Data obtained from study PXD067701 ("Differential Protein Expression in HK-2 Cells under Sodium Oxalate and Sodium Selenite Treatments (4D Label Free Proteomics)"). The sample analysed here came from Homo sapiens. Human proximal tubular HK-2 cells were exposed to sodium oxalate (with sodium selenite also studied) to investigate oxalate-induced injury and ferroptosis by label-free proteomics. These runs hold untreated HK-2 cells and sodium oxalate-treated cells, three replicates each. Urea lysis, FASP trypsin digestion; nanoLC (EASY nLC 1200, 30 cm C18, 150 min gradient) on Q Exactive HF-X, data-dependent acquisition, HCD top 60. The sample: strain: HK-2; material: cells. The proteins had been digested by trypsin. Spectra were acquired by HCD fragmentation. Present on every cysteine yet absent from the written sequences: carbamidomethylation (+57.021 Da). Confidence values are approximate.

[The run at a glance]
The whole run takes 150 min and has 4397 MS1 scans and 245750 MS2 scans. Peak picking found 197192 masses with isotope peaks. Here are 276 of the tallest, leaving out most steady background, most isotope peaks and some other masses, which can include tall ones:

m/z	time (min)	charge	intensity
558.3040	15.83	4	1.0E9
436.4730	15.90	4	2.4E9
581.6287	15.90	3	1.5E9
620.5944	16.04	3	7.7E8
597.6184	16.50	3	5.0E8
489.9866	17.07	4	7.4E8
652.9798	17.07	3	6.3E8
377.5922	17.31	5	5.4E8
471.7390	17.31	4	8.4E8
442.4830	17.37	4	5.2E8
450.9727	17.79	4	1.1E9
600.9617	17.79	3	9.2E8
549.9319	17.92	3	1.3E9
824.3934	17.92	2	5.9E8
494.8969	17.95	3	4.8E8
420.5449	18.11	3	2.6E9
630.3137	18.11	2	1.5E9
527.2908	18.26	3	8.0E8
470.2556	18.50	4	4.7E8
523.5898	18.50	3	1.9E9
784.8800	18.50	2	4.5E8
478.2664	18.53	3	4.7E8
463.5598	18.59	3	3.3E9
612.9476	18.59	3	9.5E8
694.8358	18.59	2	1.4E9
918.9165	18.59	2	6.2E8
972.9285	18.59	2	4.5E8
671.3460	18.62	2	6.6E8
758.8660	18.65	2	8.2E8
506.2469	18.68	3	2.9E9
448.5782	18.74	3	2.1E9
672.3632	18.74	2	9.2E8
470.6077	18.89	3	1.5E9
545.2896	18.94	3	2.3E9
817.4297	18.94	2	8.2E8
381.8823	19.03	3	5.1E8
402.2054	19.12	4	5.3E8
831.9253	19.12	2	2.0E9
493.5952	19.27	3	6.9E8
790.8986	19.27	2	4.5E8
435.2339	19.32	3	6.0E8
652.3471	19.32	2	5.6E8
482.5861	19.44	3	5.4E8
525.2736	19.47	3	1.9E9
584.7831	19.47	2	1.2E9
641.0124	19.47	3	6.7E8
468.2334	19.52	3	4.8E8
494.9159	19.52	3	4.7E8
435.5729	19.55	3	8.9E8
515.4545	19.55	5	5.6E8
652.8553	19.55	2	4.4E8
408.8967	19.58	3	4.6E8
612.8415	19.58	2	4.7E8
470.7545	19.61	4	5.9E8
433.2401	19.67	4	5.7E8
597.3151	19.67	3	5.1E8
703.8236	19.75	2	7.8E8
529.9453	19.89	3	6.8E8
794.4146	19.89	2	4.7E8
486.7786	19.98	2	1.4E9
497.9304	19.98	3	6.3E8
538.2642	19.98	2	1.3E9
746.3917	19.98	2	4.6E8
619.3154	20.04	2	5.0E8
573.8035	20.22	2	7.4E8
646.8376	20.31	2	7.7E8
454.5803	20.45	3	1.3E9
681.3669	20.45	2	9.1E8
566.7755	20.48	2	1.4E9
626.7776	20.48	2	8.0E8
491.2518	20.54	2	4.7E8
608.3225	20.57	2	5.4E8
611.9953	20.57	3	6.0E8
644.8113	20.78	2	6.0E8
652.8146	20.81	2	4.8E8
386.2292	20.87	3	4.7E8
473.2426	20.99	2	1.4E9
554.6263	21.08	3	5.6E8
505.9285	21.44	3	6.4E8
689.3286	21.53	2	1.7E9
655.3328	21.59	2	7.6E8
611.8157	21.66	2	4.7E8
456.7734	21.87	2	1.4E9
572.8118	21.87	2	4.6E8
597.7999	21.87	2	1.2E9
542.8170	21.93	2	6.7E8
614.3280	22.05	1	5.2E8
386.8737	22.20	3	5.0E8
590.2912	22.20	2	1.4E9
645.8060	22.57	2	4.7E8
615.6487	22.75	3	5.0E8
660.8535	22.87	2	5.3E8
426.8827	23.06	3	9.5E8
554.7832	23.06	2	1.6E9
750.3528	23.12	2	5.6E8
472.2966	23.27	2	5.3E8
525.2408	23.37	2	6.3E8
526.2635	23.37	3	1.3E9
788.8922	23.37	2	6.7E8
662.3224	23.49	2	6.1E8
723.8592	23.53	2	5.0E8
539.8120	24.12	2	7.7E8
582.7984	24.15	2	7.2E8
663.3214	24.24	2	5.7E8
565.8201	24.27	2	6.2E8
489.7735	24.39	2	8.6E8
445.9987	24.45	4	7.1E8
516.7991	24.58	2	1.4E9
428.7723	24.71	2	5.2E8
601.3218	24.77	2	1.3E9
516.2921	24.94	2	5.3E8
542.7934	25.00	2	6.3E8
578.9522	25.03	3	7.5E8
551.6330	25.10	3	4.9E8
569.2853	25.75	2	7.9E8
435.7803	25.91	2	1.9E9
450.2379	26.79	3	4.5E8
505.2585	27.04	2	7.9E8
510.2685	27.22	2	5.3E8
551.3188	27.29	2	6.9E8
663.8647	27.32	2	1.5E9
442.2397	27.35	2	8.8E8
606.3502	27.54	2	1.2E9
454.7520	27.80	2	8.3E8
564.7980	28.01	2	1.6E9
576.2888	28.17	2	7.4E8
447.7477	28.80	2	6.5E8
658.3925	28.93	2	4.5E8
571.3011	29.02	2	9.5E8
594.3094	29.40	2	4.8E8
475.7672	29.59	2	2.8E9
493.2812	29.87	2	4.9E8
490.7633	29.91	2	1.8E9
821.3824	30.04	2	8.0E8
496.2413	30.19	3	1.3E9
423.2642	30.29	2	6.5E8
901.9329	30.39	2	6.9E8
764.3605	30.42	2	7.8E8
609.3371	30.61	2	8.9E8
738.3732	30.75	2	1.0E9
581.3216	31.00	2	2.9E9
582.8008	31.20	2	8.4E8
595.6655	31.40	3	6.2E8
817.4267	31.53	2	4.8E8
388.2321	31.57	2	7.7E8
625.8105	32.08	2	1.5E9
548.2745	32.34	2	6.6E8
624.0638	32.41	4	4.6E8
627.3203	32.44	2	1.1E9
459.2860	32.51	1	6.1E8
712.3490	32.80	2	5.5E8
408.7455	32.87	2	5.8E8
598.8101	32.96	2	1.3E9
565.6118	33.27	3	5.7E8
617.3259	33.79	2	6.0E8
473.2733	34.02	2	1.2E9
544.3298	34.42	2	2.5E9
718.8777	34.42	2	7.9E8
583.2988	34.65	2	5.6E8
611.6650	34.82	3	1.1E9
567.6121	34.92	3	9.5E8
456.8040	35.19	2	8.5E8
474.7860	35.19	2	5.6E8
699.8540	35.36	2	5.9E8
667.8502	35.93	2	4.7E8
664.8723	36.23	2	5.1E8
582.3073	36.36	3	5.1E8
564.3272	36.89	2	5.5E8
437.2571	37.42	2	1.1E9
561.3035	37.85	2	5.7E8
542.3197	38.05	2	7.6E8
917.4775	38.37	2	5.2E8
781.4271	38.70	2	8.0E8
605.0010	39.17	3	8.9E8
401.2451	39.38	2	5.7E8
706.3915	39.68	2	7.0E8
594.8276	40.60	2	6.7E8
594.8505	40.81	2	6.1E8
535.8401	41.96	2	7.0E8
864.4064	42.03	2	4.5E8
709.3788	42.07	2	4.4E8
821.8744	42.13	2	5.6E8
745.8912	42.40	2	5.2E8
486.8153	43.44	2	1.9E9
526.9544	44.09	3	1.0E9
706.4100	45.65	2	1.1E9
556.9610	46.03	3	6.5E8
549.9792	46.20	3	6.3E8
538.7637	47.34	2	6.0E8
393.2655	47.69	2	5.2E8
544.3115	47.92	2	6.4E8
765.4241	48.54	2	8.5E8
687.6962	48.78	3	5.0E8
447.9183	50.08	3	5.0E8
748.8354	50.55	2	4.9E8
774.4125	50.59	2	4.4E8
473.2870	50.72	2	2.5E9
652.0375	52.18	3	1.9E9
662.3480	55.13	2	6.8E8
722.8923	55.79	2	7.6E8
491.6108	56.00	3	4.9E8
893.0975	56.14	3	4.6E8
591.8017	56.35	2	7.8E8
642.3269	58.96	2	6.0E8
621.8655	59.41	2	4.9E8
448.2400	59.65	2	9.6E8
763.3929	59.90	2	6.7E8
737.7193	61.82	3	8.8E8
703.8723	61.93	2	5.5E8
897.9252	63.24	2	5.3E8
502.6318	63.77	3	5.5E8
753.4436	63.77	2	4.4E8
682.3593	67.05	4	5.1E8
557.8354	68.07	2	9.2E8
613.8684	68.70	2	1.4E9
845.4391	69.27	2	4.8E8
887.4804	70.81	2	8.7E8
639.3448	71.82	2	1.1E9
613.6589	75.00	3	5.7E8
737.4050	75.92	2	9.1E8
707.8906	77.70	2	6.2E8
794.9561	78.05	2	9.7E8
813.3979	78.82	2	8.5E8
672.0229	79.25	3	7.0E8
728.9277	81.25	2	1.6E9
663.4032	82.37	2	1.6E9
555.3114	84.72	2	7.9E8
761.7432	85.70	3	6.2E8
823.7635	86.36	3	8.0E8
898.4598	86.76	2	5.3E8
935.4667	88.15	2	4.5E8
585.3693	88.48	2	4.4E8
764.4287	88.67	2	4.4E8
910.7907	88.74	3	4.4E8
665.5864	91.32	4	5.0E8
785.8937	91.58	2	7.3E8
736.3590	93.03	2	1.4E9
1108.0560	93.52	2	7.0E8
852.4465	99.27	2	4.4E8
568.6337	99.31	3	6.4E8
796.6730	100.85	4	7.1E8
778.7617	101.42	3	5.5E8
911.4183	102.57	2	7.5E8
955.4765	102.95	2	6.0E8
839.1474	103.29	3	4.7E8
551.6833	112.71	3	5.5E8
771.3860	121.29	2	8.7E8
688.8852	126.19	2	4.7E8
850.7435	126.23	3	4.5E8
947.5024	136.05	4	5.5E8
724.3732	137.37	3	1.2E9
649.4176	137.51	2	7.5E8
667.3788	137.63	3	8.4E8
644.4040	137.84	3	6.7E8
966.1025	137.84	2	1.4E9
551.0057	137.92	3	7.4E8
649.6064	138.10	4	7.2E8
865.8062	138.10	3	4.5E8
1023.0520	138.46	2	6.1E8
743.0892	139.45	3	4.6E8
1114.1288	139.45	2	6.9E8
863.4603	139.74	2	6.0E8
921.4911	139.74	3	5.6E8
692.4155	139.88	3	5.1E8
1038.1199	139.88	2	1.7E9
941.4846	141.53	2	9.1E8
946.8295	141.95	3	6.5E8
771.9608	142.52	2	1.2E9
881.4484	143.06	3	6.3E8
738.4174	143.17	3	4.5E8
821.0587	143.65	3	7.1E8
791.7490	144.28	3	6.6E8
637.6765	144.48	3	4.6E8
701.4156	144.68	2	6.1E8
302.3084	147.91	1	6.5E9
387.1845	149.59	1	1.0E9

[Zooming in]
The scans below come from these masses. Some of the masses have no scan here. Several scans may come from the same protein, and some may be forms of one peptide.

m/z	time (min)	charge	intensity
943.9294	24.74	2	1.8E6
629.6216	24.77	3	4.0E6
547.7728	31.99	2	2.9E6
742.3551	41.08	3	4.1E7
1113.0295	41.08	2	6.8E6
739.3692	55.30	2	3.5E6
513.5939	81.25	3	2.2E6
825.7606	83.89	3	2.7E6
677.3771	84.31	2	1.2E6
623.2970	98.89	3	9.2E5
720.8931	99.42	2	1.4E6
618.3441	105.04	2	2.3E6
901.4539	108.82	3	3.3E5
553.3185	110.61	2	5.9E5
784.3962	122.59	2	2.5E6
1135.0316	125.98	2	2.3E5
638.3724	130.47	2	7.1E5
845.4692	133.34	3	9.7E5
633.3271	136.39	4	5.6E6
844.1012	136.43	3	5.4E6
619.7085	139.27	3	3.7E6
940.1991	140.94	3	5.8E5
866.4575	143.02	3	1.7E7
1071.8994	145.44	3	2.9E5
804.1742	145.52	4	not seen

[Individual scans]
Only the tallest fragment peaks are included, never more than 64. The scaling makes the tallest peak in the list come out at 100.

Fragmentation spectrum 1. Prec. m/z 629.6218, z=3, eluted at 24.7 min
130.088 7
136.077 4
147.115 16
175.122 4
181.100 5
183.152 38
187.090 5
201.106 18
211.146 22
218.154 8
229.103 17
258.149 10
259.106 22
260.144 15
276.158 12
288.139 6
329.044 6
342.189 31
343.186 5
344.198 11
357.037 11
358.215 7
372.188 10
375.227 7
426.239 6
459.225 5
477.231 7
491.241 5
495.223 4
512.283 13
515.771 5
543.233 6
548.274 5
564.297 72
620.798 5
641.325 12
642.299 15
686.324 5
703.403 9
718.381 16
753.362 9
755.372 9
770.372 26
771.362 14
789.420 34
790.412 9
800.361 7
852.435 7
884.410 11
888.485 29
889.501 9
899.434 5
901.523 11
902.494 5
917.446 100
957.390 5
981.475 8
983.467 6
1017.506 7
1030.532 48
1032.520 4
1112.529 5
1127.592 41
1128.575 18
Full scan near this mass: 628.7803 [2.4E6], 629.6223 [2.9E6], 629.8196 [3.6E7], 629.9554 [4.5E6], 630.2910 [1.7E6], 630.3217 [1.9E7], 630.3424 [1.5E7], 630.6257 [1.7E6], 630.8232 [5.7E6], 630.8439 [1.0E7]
Candidate: TWNDLGDKYNSMEDAK 55%
Identified fragments:
130.088 → y1-NH3
136.077 → immonium Y
147.115 → y1
218.154 → y2
260.144 → a2
288.139 → b2
800.361 → y14^2
884.410 → y15-H2O^2

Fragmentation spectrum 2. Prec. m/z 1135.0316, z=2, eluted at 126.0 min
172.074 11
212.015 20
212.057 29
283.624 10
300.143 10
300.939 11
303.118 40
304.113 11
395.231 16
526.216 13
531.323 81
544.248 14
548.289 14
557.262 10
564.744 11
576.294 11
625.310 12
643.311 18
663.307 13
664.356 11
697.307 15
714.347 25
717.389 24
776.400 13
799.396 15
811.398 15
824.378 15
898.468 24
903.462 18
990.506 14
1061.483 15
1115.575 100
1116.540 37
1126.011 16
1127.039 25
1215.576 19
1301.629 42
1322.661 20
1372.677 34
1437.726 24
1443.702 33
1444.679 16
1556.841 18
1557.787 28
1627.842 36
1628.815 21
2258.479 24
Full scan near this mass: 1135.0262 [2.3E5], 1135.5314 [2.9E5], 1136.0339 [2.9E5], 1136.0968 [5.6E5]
Candidate: NGMVEDWDSFQAILDHTYK 90%
Identified fragments:
172.074 → b2
303.118 → b3
548.289 → y4
663.307 → y5
776.400 → y6
1126.011 → parent-H2O^2
1322.661 → y11
1437.726 → y12
Looks chimeric with: ASEGAQVALAASVPDWWPTVSK (2+, m/z 1135.59): y5 531.323, b7 643.311, b8 714.347, b10 898.468

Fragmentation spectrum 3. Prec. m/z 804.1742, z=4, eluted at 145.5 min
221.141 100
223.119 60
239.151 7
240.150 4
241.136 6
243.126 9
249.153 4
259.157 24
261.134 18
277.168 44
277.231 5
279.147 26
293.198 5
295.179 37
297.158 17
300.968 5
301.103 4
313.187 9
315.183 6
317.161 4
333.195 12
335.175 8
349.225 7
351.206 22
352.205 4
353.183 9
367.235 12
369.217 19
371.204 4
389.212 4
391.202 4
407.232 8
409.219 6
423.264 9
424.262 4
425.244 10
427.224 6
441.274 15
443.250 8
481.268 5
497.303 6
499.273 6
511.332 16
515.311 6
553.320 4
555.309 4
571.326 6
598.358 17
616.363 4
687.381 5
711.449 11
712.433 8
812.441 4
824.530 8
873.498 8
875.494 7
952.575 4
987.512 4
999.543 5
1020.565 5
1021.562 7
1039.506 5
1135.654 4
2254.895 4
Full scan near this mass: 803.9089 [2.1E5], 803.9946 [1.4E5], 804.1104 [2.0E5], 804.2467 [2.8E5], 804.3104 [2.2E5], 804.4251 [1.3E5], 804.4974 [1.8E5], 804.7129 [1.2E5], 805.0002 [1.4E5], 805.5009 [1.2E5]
Candidate: GCTVTELSDFLQAMEHTEVLQLLSPPGIK 60%
Identified fragments:
301.103 → b3-H2O
511.332 → y5
598.358 → y6
711.449 → y7
824.530 → y8
952.575 → y9
987.512 → y18-NH3^2
999.543 → y27^3

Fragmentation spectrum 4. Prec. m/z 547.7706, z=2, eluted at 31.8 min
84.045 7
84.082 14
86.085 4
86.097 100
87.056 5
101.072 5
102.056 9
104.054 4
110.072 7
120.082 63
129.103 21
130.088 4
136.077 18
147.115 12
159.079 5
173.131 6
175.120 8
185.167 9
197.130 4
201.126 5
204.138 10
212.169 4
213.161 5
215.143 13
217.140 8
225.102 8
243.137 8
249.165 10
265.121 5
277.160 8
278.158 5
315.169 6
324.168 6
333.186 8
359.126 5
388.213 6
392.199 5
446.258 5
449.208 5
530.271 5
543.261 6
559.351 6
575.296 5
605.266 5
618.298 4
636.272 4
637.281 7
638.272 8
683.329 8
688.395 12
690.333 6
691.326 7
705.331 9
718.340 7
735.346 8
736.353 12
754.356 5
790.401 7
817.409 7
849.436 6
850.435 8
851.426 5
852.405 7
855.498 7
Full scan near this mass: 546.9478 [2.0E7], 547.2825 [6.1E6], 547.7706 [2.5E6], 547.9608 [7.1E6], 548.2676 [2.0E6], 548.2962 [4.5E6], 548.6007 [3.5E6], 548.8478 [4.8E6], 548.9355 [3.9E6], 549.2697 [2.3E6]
Candidate: ELFSDVCPK 75%
Identified fragments:
84.045 → immonium E-H2O
84.082 → immonium K-NH3
86.097 → immonium L/I
102.056 → a1
120.082 → immonium F
129.103 → y1-H2O
130.088 → y1-NH3
147.115 → y1
215.143 → a2
243.137 → b2
449.208 → int FSDV
618.298 → y5
705.331 → y6
852.405 → y7

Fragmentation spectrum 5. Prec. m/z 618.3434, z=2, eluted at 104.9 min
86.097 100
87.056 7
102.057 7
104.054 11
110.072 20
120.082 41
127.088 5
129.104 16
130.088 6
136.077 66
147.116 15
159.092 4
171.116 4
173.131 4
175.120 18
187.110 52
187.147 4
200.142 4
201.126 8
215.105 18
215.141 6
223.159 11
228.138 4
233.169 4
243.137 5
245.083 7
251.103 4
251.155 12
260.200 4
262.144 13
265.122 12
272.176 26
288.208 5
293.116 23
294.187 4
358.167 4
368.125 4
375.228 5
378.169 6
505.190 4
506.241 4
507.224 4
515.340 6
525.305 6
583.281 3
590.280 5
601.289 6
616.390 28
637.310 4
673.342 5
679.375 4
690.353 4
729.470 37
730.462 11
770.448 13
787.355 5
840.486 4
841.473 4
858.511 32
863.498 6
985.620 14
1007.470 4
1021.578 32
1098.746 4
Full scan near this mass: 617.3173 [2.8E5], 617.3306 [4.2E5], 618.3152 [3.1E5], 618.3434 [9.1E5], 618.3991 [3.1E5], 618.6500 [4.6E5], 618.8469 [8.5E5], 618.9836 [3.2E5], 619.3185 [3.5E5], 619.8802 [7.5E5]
Candidate: DVYELTNLLR 99%
Identified fragments:
86.097 → immonium L/I
87.056 → immonium N
102.057 → immonium E
136.077 → immonium Y
175.120 → y1
187.110 → a2
187.147 → int LT-CO
200.142 → int NL-CO
215.105 → b2
215.141 → int LT
228.138 → int NL
243.137 → int EL
265.122 → int YE-CO
288.208 → y2
293.116 → int YE
378.169 → b3
515.340 → y4
616.390 → y5
729.470 → y6
858.511 → y7
1021.578 → y8

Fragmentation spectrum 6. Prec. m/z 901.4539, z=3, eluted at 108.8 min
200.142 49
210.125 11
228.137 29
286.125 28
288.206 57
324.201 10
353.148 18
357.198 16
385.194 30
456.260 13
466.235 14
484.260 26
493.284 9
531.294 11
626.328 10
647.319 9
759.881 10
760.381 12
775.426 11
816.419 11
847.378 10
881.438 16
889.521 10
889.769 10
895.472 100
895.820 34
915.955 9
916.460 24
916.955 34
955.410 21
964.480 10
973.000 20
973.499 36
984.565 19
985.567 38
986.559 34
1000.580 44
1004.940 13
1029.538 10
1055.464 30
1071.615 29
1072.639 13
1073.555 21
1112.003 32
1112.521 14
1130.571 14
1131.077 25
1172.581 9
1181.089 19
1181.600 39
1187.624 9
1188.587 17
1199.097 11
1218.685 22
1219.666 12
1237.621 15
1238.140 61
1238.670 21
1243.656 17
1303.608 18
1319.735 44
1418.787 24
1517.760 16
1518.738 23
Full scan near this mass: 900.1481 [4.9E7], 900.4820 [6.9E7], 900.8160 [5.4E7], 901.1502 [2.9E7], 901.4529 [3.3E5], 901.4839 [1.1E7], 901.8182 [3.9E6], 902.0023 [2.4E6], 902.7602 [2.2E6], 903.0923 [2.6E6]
Candidate: CLAPGGGRVQEVPVPNEACAYLFTP 55%
Identified fragments:
385.194 → b8^2
816.419 → b16^2
916.460 → b18^2
916.955 → b18^2 isotope
1131.077 → y21^2
1517.760 → b15

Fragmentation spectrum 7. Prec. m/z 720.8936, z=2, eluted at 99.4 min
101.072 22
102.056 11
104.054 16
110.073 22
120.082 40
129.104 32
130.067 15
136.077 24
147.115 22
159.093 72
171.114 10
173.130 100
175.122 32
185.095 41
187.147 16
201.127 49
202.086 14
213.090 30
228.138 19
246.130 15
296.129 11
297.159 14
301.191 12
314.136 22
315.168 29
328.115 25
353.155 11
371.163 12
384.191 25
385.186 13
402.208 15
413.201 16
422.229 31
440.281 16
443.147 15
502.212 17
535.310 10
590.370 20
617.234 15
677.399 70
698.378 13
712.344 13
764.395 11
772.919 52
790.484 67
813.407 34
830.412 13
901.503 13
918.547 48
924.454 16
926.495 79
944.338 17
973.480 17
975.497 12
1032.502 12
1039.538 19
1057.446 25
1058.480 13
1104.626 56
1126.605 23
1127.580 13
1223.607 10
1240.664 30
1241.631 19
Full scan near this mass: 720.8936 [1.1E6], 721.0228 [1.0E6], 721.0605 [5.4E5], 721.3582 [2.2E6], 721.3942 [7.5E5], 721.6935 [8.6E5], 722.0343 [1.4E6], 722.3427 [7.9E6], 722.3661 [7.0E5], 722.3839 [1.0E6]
Candidate: SINSILDYISTSK 99%
Identified fragments:
129.104 → y1-H2O
136.077 → immonium Y
147.115 → y1
173.130 → a2
201.127 → b2
297.159 → b3-H2O
315.168 → b3
384.191 → b4-H2O
402.208 → b4
422.229 → y4
535.310 → y5
698.378 → y6
813.407 → y7
926.495 → y8
1126.605 → y10
1223.607 → y11-NH3
1240.664 → y11

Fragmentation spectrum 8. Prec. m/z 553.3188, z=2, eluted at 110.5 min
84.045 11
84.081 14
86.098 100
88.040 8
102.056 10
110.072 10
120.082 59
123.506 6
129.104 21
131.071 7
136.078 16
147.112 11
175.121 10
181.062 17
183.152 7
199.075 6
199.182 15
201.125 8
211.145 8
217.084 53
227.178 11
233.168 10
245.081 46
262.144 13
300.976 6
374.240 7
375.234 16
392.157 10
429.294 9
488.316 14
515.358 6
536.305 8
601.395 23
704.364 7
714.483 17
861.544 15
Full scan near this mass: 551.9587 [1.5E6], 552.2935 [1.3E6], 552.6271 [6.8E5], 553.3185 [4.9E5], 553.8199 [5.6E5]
Candidate: DEFLLLLDK 99%
Identified fragments:
84.045 → immonium E-H2O
84.081 → immonium K-NH3
86.098 → immonium L/I
88.040 → a1
102.056 → immonium E
120.082 → immonium F
129.104 → y1-H2O
147.112 → y1
199.182 → int LL-CO
217.084 → a2
227.178 → int LL
245.081 → b2
262.144 → y2
375.234 → y3
488.316 → y4
601.395 → y5
714.483 → y6
861.544 → y7

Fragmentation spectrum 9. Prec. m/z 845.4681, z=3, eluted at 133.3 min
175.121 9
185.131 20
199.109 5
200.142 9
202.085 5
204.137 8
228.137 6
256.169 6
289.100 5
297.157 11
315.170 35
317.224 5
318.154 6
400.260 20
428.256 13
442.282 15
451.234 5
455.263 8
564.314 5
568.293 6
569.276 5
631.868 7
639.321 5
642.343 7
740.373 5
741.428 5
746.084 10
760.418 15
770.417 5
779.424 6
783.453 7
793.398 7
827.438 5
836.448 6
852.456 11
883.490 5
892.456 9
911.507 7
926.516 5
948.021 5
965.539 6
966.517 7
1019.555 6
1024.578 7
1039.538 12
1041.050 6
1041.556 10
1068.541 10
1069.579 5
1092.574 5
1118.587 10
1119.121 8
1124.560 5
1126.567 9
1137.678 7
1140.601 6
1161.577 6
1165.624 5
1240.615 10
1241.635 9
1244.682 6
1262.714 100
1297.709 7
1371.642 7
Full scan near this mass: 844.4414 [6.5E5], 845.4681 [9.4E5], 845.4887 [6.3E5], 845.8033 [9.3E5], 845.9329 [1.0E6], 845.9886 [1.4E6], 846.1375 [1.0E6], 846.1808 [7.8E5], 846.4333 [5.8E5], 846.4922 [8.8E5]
Candidate: no confident match

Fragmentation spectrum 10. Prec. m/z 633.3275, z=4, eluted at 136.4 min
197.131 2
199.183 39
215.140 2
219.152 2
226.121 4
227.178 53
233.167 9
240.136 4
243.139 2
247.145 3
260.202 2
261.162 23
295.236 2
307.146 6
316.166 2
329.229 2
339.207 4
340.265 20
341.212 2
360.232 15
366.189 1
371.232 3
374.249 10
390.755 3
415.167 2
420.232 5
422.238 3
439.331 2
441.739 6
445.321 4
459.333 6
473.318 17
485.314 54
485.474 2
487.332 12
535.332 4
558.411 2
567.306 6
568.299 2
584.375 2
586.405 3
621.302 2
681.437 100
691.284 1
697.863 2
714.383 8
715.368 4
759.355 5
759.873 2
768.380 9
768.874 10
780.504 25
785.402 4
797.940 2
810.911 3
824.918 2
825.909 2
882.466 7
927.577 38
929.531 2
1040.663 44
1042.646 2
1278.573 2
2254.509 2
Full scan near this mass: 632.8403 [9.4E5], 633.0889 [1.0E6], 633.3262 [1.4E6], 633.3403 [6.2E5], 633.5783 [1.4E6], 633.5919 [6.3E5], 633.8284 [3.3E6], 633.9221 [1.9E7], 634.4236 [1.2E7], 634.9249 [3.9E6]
Candidate: EKLTELMFEHYNIPAFFLCK 90%
Identified fragments:
240.136 → b2-H2O
307.146 → y2
371.232 → b3
420.232 → y3
441.739 → y7^2
567.306 → y4
621.302 → b10-NH3^2
714.383 → y5
759.355 → b12-H2O^2
759.873 → b12-NH3^2
768.380 → y6-NH3
785.402 → y6
824.918 → b13^2
882.466 → y7

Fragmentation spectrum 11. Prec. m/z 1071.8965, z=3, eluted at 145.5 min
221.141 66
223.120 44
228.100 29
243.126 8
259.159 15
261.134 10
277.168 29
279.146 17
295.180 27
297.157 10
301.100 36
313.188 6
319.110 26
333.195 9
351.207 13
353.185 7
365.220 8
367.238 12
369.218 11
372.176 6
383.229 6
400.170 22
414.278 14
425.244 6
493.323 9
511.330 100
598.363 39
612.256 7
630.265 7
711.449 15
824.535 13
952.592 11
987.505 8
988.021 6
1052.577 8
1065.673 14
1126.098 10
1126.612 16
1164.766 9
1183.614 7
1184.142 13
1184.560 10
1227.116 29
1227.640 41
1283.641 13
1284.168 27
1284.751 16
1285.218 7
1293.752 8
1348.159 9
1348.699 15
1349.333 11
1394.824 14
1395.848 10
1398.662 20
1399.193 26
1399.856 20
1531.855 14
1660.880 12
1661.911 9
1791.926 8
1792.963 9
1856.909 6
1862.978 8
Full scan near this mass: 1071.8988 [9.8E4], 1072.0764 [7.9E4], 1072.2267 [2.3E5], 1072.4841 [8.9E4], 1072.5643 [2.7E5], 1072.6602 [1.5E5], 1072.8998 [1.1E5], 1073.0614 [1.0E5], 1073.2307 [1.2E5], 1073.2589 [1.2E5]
Candidate: GCTVTELSDFLQAMEHTEVLQLLSPPGIK 99%
Identified fragments:
301.100 → b3-H2O
313.188 → int LQA
319.110 → b3
365.220 → int PPGI
400.170 → b4-H2O
414.278 → y4
511.330 → y5
598.363 → y6
630.265 → b6-H2O
711.449 → y7
824.535 → y8
952.592 → y9
987.505 → y18-NH3^2
1052.577 → y19^2
1065.673 → y10
1126.098 → y20^2
1183.614 → y21^2
1293.752 → y12
1394.824 → y13
1531.855 → y14
1862.978 → y17

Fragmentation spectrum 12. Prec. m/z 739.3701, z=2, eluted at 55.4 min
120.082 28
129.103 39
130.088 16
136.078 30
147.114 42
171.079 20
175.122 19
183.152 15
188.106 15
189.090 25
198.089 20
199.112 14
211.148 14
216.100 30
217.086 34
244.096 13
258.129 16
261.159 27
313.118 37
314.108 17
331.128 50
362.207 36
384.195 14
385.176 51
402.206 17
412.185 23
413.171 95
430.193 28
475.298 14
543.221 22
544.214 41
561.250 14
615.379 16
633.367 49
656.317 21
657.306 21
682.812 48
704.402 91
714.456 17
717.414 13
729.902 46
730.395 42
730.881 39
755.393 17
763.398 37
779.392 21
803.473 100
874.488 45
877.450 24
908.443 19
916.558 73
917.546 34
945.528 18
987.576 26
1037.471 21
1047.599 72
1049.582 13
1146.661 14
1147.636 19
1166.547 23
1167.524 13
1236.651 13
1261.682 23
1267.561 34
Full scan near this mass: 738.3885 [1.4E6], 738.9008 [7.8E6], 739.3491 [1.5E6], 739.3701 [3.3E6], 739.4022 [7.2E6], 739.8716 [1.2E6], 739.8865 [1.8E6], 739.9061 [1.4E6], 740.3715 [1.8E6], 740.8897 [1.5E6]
Candidate: SENCLCVQNILK 99%
Identified fragments:
129.103 → y1-H2O
130.088 → y1-NH3
147.114 → y1
189.090 → a2
217.086 → b2
313.118 → b3-H2O
331.128 → b3
714.456 → y6
874.488 → y7
987.576 → y8
Looks chimeric with: QSDVMIVAGTLTNK (2+, m/z 738.90): b2 216.100, y2 261.159, y3 362.207, y7 704.402, y8 803.473, y9 916.558, y10 1047.599, y11 1146.661

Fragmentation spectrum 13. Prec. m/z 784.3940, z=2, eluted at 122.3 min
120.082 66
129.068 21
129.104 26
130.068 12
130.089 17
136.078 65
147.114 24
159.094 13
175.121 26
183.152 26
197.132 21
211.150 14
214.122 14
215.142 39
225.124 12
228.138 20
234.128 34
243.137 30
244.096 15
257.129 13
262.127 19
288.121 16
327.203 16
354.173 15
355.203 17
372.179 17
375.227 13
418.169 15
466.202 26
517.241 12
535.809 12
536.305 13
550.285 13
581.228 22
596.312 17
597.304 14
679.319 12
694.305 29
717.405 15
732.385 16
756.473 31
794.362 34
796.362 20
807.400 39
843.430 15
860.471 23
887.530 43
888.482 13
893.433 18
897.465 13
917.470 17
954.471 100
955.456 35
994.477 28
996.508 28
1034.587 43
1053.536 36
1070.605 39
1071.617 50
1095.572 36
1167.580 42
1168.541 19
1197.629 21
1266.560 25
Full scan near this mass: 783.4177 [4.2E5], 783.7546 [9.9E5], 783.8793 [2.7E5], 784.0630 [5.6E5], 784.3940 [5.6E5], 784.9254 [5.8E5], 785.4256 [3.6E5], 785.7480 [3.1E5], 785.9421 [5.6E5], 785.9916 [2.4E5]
Candidate: ETGLNVFLLDMCR 99%
Identified fragments:
120.082 → immonium F
175.121 → y1
288.121 → b3
466.202 → y3
581.228 → y4
596.312 → b6-H2O
597.304 → b6-NH3
694.305 → y5
807.400 → y6
954.471 → y7
1053.536 → y8
1167.580 → y9
Looks chimeric with: SSNEVLNVIQGNTTVDELMMR (3+, m/z 784.06): y6 794.362, b8 843.430, y7 893.433, y8 994.477

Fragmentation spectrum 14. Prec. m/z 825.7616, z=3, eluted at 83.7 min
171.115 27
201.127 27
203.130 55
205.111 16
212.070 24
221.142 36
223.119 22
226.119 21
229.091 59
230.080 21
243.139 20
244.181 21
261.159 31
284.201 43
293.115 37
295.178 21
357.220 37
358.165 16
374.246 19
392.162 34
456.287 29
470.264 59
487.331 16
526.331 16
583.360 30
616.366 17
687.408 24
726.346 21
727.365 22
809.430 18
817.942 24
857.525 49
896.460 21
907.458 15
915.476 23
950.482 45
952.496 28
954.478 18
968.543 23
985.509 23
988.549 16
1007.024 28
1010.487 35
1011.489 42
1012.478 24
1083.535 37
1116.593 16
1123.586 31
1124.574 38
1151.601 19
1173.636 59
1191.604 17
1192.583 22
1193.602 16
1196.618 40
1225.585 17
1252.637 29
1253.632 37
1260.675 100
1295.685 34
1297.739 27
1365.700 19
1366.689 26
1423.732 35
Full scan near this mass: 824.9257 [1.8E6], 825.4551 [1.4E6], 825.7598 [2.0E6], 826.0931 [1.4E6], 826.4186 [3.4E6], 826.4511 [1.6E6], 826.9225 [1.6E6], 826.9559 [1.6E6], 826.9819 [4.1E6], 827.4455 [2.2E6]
Candidate: GLYELSASNFELHVAQGDHFIK 60%
Identified fragments:
171.115 → b2
915.476 → y8
950.482 → y17^2
1007.024 → y18^2
1151.601 → y10

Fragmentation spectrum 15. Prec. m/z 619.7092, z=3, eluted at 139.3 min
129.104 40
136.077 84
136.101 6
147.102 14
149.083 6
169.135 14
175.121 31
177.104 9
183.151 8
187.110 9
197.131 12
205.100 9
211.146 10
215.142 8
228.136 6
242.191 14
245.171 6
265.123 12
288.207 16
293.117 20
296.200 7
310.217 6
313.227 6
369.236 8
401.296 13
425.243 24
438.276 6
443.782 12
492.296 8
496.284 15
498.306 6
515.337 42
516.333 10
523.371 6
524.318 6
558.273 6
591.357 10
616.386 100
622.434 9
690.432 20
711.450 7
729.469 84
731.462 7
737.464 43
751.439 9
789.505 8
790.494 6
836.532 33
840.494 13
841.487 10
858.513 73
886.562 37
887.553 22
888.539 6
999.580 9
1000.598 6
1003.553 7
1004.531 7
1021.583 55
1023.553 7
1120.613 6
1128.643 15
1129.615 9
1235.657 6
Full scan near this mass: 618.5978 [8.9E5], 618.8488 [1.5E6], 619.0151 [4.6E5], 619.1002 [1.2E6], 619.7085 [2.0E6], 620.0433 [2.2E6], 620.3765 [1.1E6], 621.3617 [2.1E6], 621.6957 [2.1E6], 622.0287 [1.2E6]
Relative to scan 5, this peptide measures about 621.43 Da heavier. The peaks in common include scan 5's y1, y2, y4, y5, y6, y7 and y8. Shifted by that mass: that scan's b2 to 836.532 (b8 here).
Candidate: LKAPLVDVYELTNLLR 99%
Identified fragments:
136.077 → immonium Y
175.121 → y1
183.151 → int PL-CO
197.131 → b4-NH3^2
211.146 → int PL
215.142 → int LT
228.136 → int NL
242.191 → b2
265.123 → int YE-CO
288.207 → y2
293.117 → int YE
296.200 → b3-NH3
310.217 → int PLV
313.227 → b3
369.236 → b7^2
401.296 → y3
425.243 → int PLVD
498.306 → y4-NH3
515.337 → y4
523.371 → b5
524.318 → int PLVDV
616.386 → y5
622.434 → b6
711.450 → y6-H2O
729.469 → y6
737.464 → b7
836.532 → b8
840.494 → y7-H2O
841.487 → y7-NH3
858.513 → y7
1021.583 → y8
1128.643 → b10

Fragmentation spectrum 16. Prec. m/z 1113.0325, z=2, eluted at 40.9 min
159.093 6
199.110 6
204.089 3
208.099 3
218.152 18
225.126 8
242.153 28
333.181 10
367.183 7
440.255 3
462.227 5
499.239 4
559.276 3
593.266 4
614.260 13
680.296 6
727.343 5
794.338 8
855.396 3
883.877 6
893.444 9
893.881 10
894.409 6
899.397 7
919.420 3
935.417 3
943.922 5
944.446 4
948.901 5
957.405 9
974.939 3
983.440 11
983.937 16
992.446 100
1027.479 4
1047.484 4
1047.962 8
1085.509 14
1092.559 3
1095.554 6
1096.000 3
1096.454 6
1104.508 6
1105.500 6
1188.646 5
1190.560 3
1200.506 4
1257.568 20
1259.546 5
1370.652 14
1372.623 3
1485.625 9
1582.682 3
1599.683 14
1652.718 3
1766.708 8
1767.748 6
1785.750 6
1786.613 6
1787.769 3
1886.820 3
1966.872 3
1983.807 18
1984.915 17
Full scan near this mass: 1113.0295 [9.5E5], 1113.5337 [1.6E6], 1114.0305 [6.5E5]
Candidate: LQPTWNDLGDKYNSMEDAK 99%
Identified fragments:
159.093 → immonium W
199.110 → int PT
218.152 → y2
225.126 → b2-NH3
242.153 → b2
333.181 → y3
440.255 → b4
462.227 → y4
593.266 → y5
614.260 → int PTWND
680.296 → y6
727.343 → int PTWNDL
794.338 → y7
855.396 → b7
935.417 → y16-NH3^2
943.922 → y16^2
957.405 → y8
983.440 → y17-H2O^2
983.937 → y17-NH3^2
992.446 → y17^2
1047.484 → y18-H2O^2
1047.962 → y18-NH3^2
1085.509 → y9
1104.508 → parent-NH3^2
1200.506 → y10
1257.568 → y11
1370.652 → y12
1485.625 → y13
1582.682 → y14-NH3
1599.683 → y14
1767.748 → y15-H2O
1785.750 → y15
1886.820 → y16
1966.872 → y17-NH3

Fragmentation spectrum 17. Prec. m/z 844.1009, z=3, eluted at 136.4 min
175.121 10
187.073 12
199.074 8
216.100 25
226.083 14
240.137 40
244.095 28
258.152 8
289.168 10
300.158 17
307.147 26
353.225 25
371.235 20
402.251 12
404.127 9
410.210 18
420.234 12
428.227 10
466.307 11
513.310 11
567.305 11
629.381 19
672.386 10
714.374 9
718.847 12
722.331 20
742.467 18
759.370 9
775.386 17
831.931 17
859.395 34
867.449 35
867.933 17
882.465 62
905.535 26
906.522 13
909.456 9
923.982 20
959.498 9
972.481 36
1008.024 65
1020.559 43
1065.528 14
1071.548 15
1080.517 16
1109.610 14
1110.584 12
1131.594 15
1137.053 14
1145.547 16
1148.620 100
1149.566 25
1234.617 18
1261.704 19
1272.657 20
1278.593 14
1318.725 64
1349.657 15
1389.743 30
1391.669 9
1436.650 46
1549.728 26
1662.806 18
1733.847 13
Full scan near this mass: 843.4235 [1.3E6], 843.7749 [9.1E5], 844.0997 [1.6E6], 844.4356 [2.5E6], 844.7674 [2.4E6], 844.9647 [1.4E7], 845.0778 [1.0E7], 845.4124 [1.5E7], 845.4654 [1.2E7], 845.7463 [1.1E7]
The same neutral mass as scan 10, at another charge and at about the same time. The peaks in common include scan 10's b3, y2, y3, y4, y5 and y7.
Candidate: EKLTELMFEHYNIPAFFLCK 90%
Identified fragments:
240.137 → b2-H2O
258.152 → b2
307.147 → y2
353.225 → b3-H2O
371.235 → b3
420.234 → y3
567.305 → y4
714.374 → y5
759.370 → b12-H2O^2
882.465 → y7
1080.517 → y17^2
1109.610 → y9
1272.657 → y10
Looks chimeric with: NECDPALALLSDYVLHNSNTMR (3+, m/z 845.08): y1 175.121, b2 244.095, b3 404.127, y6 722.331, y7 859.395, y8 972.481, y9 1071.548, y10 1234.617

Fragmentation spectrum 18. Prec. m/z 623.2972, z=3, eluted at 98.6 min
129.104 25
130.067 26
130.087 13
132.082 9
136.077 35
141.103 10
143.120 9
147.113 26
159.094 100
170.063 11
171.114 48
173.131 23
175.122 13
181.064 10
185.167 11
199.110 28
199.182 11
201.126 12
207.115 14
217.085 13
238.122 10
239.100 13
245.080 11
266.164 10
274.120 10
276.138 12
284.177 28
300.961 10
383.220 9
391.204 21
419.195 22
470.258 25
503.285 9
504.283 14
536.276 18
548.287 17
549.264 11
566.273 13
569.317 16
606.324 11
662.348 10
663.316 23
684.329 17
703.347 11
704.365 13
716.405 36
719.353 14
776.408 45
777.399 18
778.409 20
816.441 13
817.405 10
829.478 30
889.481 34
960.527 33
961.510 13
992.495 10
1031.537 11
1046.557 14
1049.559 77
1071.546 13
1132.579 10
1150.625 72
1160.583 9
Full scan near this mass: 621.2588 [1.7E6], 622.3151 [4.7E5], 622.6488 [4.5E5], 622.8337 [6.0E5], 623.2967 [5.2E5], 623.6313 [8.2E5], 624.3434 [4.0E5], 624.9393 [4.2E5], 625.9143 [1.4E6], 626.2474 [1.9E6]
Against scan 2, the neutral mass is about 401.18 Da lighter. The peaks in common include that scan's y4, y5 and y6.
Candidate: EDWDSFQAILDHTYK 99%
Identified fragments:
129.104 → y1-H2O
130.087 → y1-NH3
136.077 → immonium Y
147.113 → y1
159.094 → immonium W
217.085 → a2
245.080 → b2
536.276 → y9-NH3^2
548.287 → y4
663.316 → y5
719.353 → y12^2
776.408 → y6
889.481 → y7
960.527 → y8
1071.546 → y9-NH3

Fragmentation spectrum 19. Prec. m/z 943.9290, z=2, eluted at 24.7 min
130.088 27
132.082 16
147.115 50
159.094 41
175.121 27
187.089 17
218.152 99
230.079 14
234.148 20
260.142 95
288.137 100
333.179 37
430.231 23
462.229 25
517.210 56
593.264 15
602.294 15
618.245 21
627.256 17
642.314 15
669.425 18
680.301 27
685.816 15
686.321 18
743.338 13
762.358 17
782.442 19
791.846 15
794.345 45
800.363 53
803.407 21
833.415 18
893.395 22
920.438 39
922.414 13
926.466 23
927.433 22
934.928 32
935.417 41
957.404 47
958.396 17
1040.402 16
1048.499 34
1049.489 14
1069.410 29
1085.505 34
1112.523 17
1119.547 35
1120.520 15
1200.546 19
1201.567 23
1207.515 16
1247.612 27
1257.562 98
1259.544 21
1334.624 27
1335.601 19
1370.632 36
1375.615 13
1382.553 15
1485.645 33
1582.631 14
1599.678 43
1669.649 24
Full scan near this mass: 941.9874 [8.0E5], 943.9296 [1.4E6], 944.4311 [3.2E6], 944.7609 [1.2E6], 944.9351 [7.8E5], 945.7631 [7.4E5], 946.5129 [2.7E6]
Relative to scan 16, the neutral mass is about 338.21 Da lighter. The peaks in common include that scan's y6, y7, y8, y9, y11, y12, y13 and y14.
Candidate: TWNDLGDKYNSMEDAK 99%
Identified fragments:
130.088 → y1-NH3
147.115 → y1
159.094 → immonium W
218.152 → y2
230.079 → int ND
260.142 → a2
288.137 → b2
333.179 → y3
462.229 → y4
517.210 → b4
593.264 → y5
680.301 → y6
685.816 → y12^2
686.321 → y12^2 isotope
743.338 → y13^2
791.846 → y14-NH3^2
794.345 → y7
800.363 → y14^2
893.395 → y15^2
934.928 → parent-H2O^2
935.417 → parent-NH3^2
957.404 → y8
1085.505 → y9
1200.546 → y10
1257.562 → y11
1370.632 → y12
1485.645 → y13
1599.678 → y14

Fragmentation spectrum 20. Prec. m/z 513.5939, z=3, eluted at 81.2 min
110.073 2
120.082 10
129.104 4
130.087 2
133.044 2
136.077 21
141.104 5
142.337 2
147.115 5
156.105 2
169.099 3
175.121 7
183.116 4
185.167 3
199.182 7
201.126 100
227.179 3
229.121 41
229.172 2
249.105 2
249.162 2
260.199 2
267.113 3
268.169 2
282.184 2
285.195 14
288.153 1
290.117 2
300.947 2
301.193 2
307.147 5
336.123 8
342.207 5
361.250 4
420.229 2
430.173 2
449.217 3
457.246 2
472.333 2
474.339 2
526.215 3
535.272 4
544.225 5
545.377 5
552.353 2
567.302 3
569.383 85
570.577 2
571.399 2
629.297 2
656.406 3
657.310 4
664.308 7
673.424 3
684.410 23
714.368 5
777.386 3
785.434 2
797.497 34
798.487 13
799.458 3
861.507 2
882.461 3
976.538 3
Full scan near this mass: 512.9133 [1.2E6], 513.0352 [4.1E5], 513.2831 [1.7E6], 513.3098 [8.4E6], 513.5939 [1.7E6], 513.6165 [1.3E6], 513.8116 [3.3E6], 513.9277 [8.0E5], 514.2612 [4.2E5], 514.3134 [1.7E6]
Compared with scan 17, the neutral mass is about 991.52 Da lighter. The peaks in common include that scan's y2, y3, y4, y5 and y7.
Candidate: EHYNIPAFFLCK 90%
Identified fragments:
110.073 → immonium H
120.082 → immonium F
129.104 → y1-H2O
130.087 → y1-NH3
133.044 → immonium C(cam)
136.077 → immonium Y
147.115 → y1
249.105 → b2-H2O
267.113 → b2
290.117 → y2-NH3
307.147 → y2
420.229 → y3
430.173 → b3
526.215 → b4-H2O
544.225 → b4
567.302 → y4
657.310 → b5
714.368 → y5
882.461 → y7

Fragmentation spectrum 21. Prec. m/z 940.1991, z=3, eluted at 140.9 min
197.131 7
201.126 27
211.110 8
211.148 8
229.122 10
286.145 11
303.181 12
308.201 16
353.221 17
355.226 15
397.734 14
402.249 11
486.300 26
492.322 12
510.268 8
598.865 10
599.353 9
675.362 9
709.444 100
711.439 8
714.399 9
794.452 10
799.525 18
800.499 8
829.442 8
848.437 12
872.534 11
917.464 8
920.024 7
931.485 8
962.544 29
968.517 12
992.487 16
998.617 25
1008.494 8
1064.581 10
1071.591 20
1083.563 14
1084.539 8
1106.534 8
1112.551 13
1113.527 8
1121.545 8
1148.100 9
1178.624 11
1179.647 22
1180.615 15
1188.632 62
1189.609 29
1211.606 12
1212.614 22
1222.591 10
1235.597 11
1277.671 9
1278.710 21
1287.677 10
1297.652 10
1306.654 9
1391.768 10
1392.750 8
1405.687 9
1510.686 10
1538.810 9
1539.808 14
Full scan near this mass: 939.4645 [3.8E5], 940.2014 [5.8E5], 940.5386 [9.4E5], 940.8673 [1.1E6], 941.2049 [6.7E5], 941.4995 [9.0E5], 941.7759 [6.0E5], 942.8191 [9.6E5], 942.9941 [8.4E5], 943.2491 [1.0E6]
Candidate: QAPPLPPALIPALSQLQDSGDPPLVQR 90%
Identified fragments:
303.181 → y2
308.201 → int PPL
355.226 → y6^2
402.249 → y3
492.322 → int PPALI
709.444 → y6
968.517 → y9
998.617 → b10
1083.563 → y10
1211.606 → y11
1539.808 → y14

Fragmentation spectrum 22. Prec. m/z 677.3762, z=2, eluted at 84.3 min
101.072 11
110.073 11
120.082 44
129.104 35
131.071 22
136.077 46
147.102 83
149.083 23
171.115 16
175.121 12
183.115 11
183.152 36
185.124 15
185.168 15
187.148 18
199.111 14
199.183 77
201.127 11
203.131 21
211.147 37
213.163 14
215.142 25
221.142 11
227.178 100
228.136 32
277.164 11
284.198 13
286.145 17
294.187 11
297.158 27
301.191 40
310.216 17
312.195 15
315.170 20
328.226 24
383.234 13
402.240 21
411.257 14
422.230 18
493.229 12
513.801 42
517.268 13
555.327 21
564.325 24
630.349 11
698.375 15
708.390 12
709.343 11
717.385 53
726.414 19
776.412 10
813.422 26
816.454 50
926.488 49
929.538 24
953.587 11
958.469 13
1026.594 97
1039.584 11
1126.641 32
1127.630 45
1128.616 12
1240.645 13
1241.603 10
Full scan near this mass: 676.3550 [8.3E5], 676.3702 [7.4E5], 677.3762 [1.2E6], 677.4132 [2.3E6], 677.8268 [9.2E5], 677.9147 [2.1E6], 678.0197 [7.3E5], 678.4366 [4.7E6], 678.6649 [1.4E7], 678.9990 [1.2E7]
Against scan 7, the neutral mass is about 87.03 Da lighter. Shared peaks include that scan's y4, y6, y7, y8 and y11. Shifted by that mass: that scan's b3 to 228.136 (b2 here), b4 to 315.170 (b3 here), y10 to 1039.584 (y9 here).
Candidate: INSILDYISTSK 85%
Identified fragments:
129.104 → y1-H2O
136.077 → immonium Y
228.136 → b2
297.158 → b3-H2O
315.170 → b3
422.230 → y4
698.375 → y6
813.422 → y7
926.488 → y8
1039.584 → y9
1240.645 → y11

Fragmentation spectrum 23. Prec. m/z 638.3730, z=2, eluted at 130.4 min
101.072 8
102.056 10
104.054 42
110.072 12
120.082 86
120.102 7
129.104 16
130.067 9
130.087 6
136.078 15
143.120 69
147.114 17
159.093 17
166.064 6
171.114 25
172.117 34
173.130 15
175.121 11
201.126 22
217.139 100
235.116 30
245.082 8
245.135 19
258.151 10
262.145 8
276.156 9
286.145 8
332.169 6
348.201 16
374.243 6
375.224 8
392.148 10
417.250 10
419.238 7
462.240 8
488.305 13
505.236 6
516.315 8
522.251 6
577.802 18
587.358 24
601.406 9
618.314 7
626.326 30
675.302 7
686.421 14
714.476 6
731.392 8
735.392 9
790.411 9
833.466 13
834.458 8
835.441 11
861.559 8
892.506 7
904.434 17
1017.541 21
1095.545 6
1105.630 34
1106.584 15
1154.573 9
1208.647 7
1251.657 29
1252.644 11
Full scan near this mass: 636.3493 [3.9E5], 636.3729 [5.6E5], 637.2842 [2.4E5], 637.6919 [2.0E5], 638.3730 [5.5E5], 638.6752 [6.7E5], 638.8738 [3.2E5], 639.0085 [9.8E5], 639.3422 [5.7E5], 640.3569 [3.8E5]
Compared with scan 8, the neutral mass is about 170.11 Da heavier. Recurring here: that scan's y1, y2, y3, y4, y5, y6 and y7.
Candidate: AVDEFLLLLDK 99%
Identified fragments:
102.056 → immonium E
120.082 → immonium F
129.104 → y1-H2O
130.087 → y1-NH3
143.120 → a2
147.114 → y1
171.114 → b2
258.151 → a3
262.145 → y2
286.145 → b3
375.224 → y3
392.148 → int DEF
488.305 → y4
505.236 → int DEFL
601.406 → y5
714.476 → y6
861.559 → y7
1105.630 → y9

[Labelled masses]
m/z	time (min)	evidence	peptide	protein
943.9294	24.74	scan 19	TWNDLGDKYNSMEDAK	TXNDC5
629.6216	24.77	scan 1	TWNDLGDKYNSMEDAK (uncertain)	TXNDC5, if the peptide is right
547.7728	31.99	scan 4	ELFSDVCPK (uncertain)	PPIG, if the peptide is right
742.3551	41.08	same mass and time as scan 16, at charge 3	LQPTWNDLGDKYNSMEDAK	TXNDC5
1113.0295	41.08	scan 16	LQPTWNDLGDKYNSMEDAK	TXNDC5
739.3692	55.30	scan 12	SENCLCVQNILK	MALT1
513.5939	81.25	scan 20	EHYNIPAFFLCK	ACTL6A
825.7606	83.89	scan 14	GLYELSASNFELHVAQGDHFIK (uncertain)	TXNDC5, if the peptide is right
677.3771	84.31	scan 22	INSILDYISTSK	COPS2
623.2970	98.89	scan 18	EDWDSFQAILDHTYK	ACTL6A
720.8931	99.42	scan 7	SINSILDYISTSK	COPS2
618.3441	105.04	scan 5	DVYELTNLLR	MALT1
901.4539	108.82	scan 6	CLAPGGGRVQEVPVPNEACAYLFTP (uncertain)	ARHGEF40, if the peptide is right
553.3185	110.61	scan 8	DEFLLLLDK	MALT1
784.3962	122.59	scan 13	ETGLNVFLLDMCR	MALT1
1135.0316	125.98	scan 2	NGMVEDWDSFQAILDHTYK	ACTL6A
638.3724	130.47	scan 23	AVDEFLLLLDK	MALT1
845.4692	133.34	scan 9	unknown	-
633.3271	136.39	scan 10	EKLTELMFEHYNIPAFFLCK	ACTL6A
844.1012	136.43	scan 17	EKLTELMFEHYNIPAFFLCK	ACTL6A
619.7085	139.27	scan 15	LKAPLVDVYELTNLLR	MALT1
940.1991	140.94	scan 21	QAPPLPPALIPALSQLQDSGDPPLVQR	ARHGEF40
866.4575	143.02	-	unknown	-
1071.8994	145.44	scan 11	GCTVTELSDFLQAMEHTEVLQLLSPPGIK	MALT1
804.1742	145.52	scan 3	GCTVTELSDFLQAMEHTEVLQLLSPPGIK (uncertain)	MALT1, if the peptide is right

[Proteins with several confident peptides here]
- Scans 2, 10, 17, 18 and 20: 4 peptides of Actin-like protein 6A (ACTL6A, O96019). These scans cover residues 90-108 and 134-153 of its 429 residues.
- Scans 5, 8, 11, 12, 13, 15 and 23: 7 peptides of Mucosa-associated lymphoid tissue lymphoma translocation protein 1 (MALT1, Q9UDY8). These scans cover residues 100-128, 359-374, 394-404, 436-447 and 453-465 of its 824 residues. Scan 3 may belong here too.
- Scans 7 and 22: 2 peptides of COP9 signalosome complex subunit 2 (COPS2, P61201). These scans cover residues 111-123 of its 443 residues.
- Scans 16 and 19: 2 peptides of Thioredoxin domain-containing protein 5 (TXNDC5, Q8NBS9). These scans cover residues 95-113 of its 432 residues. Scans 1 and 14 may belong here too.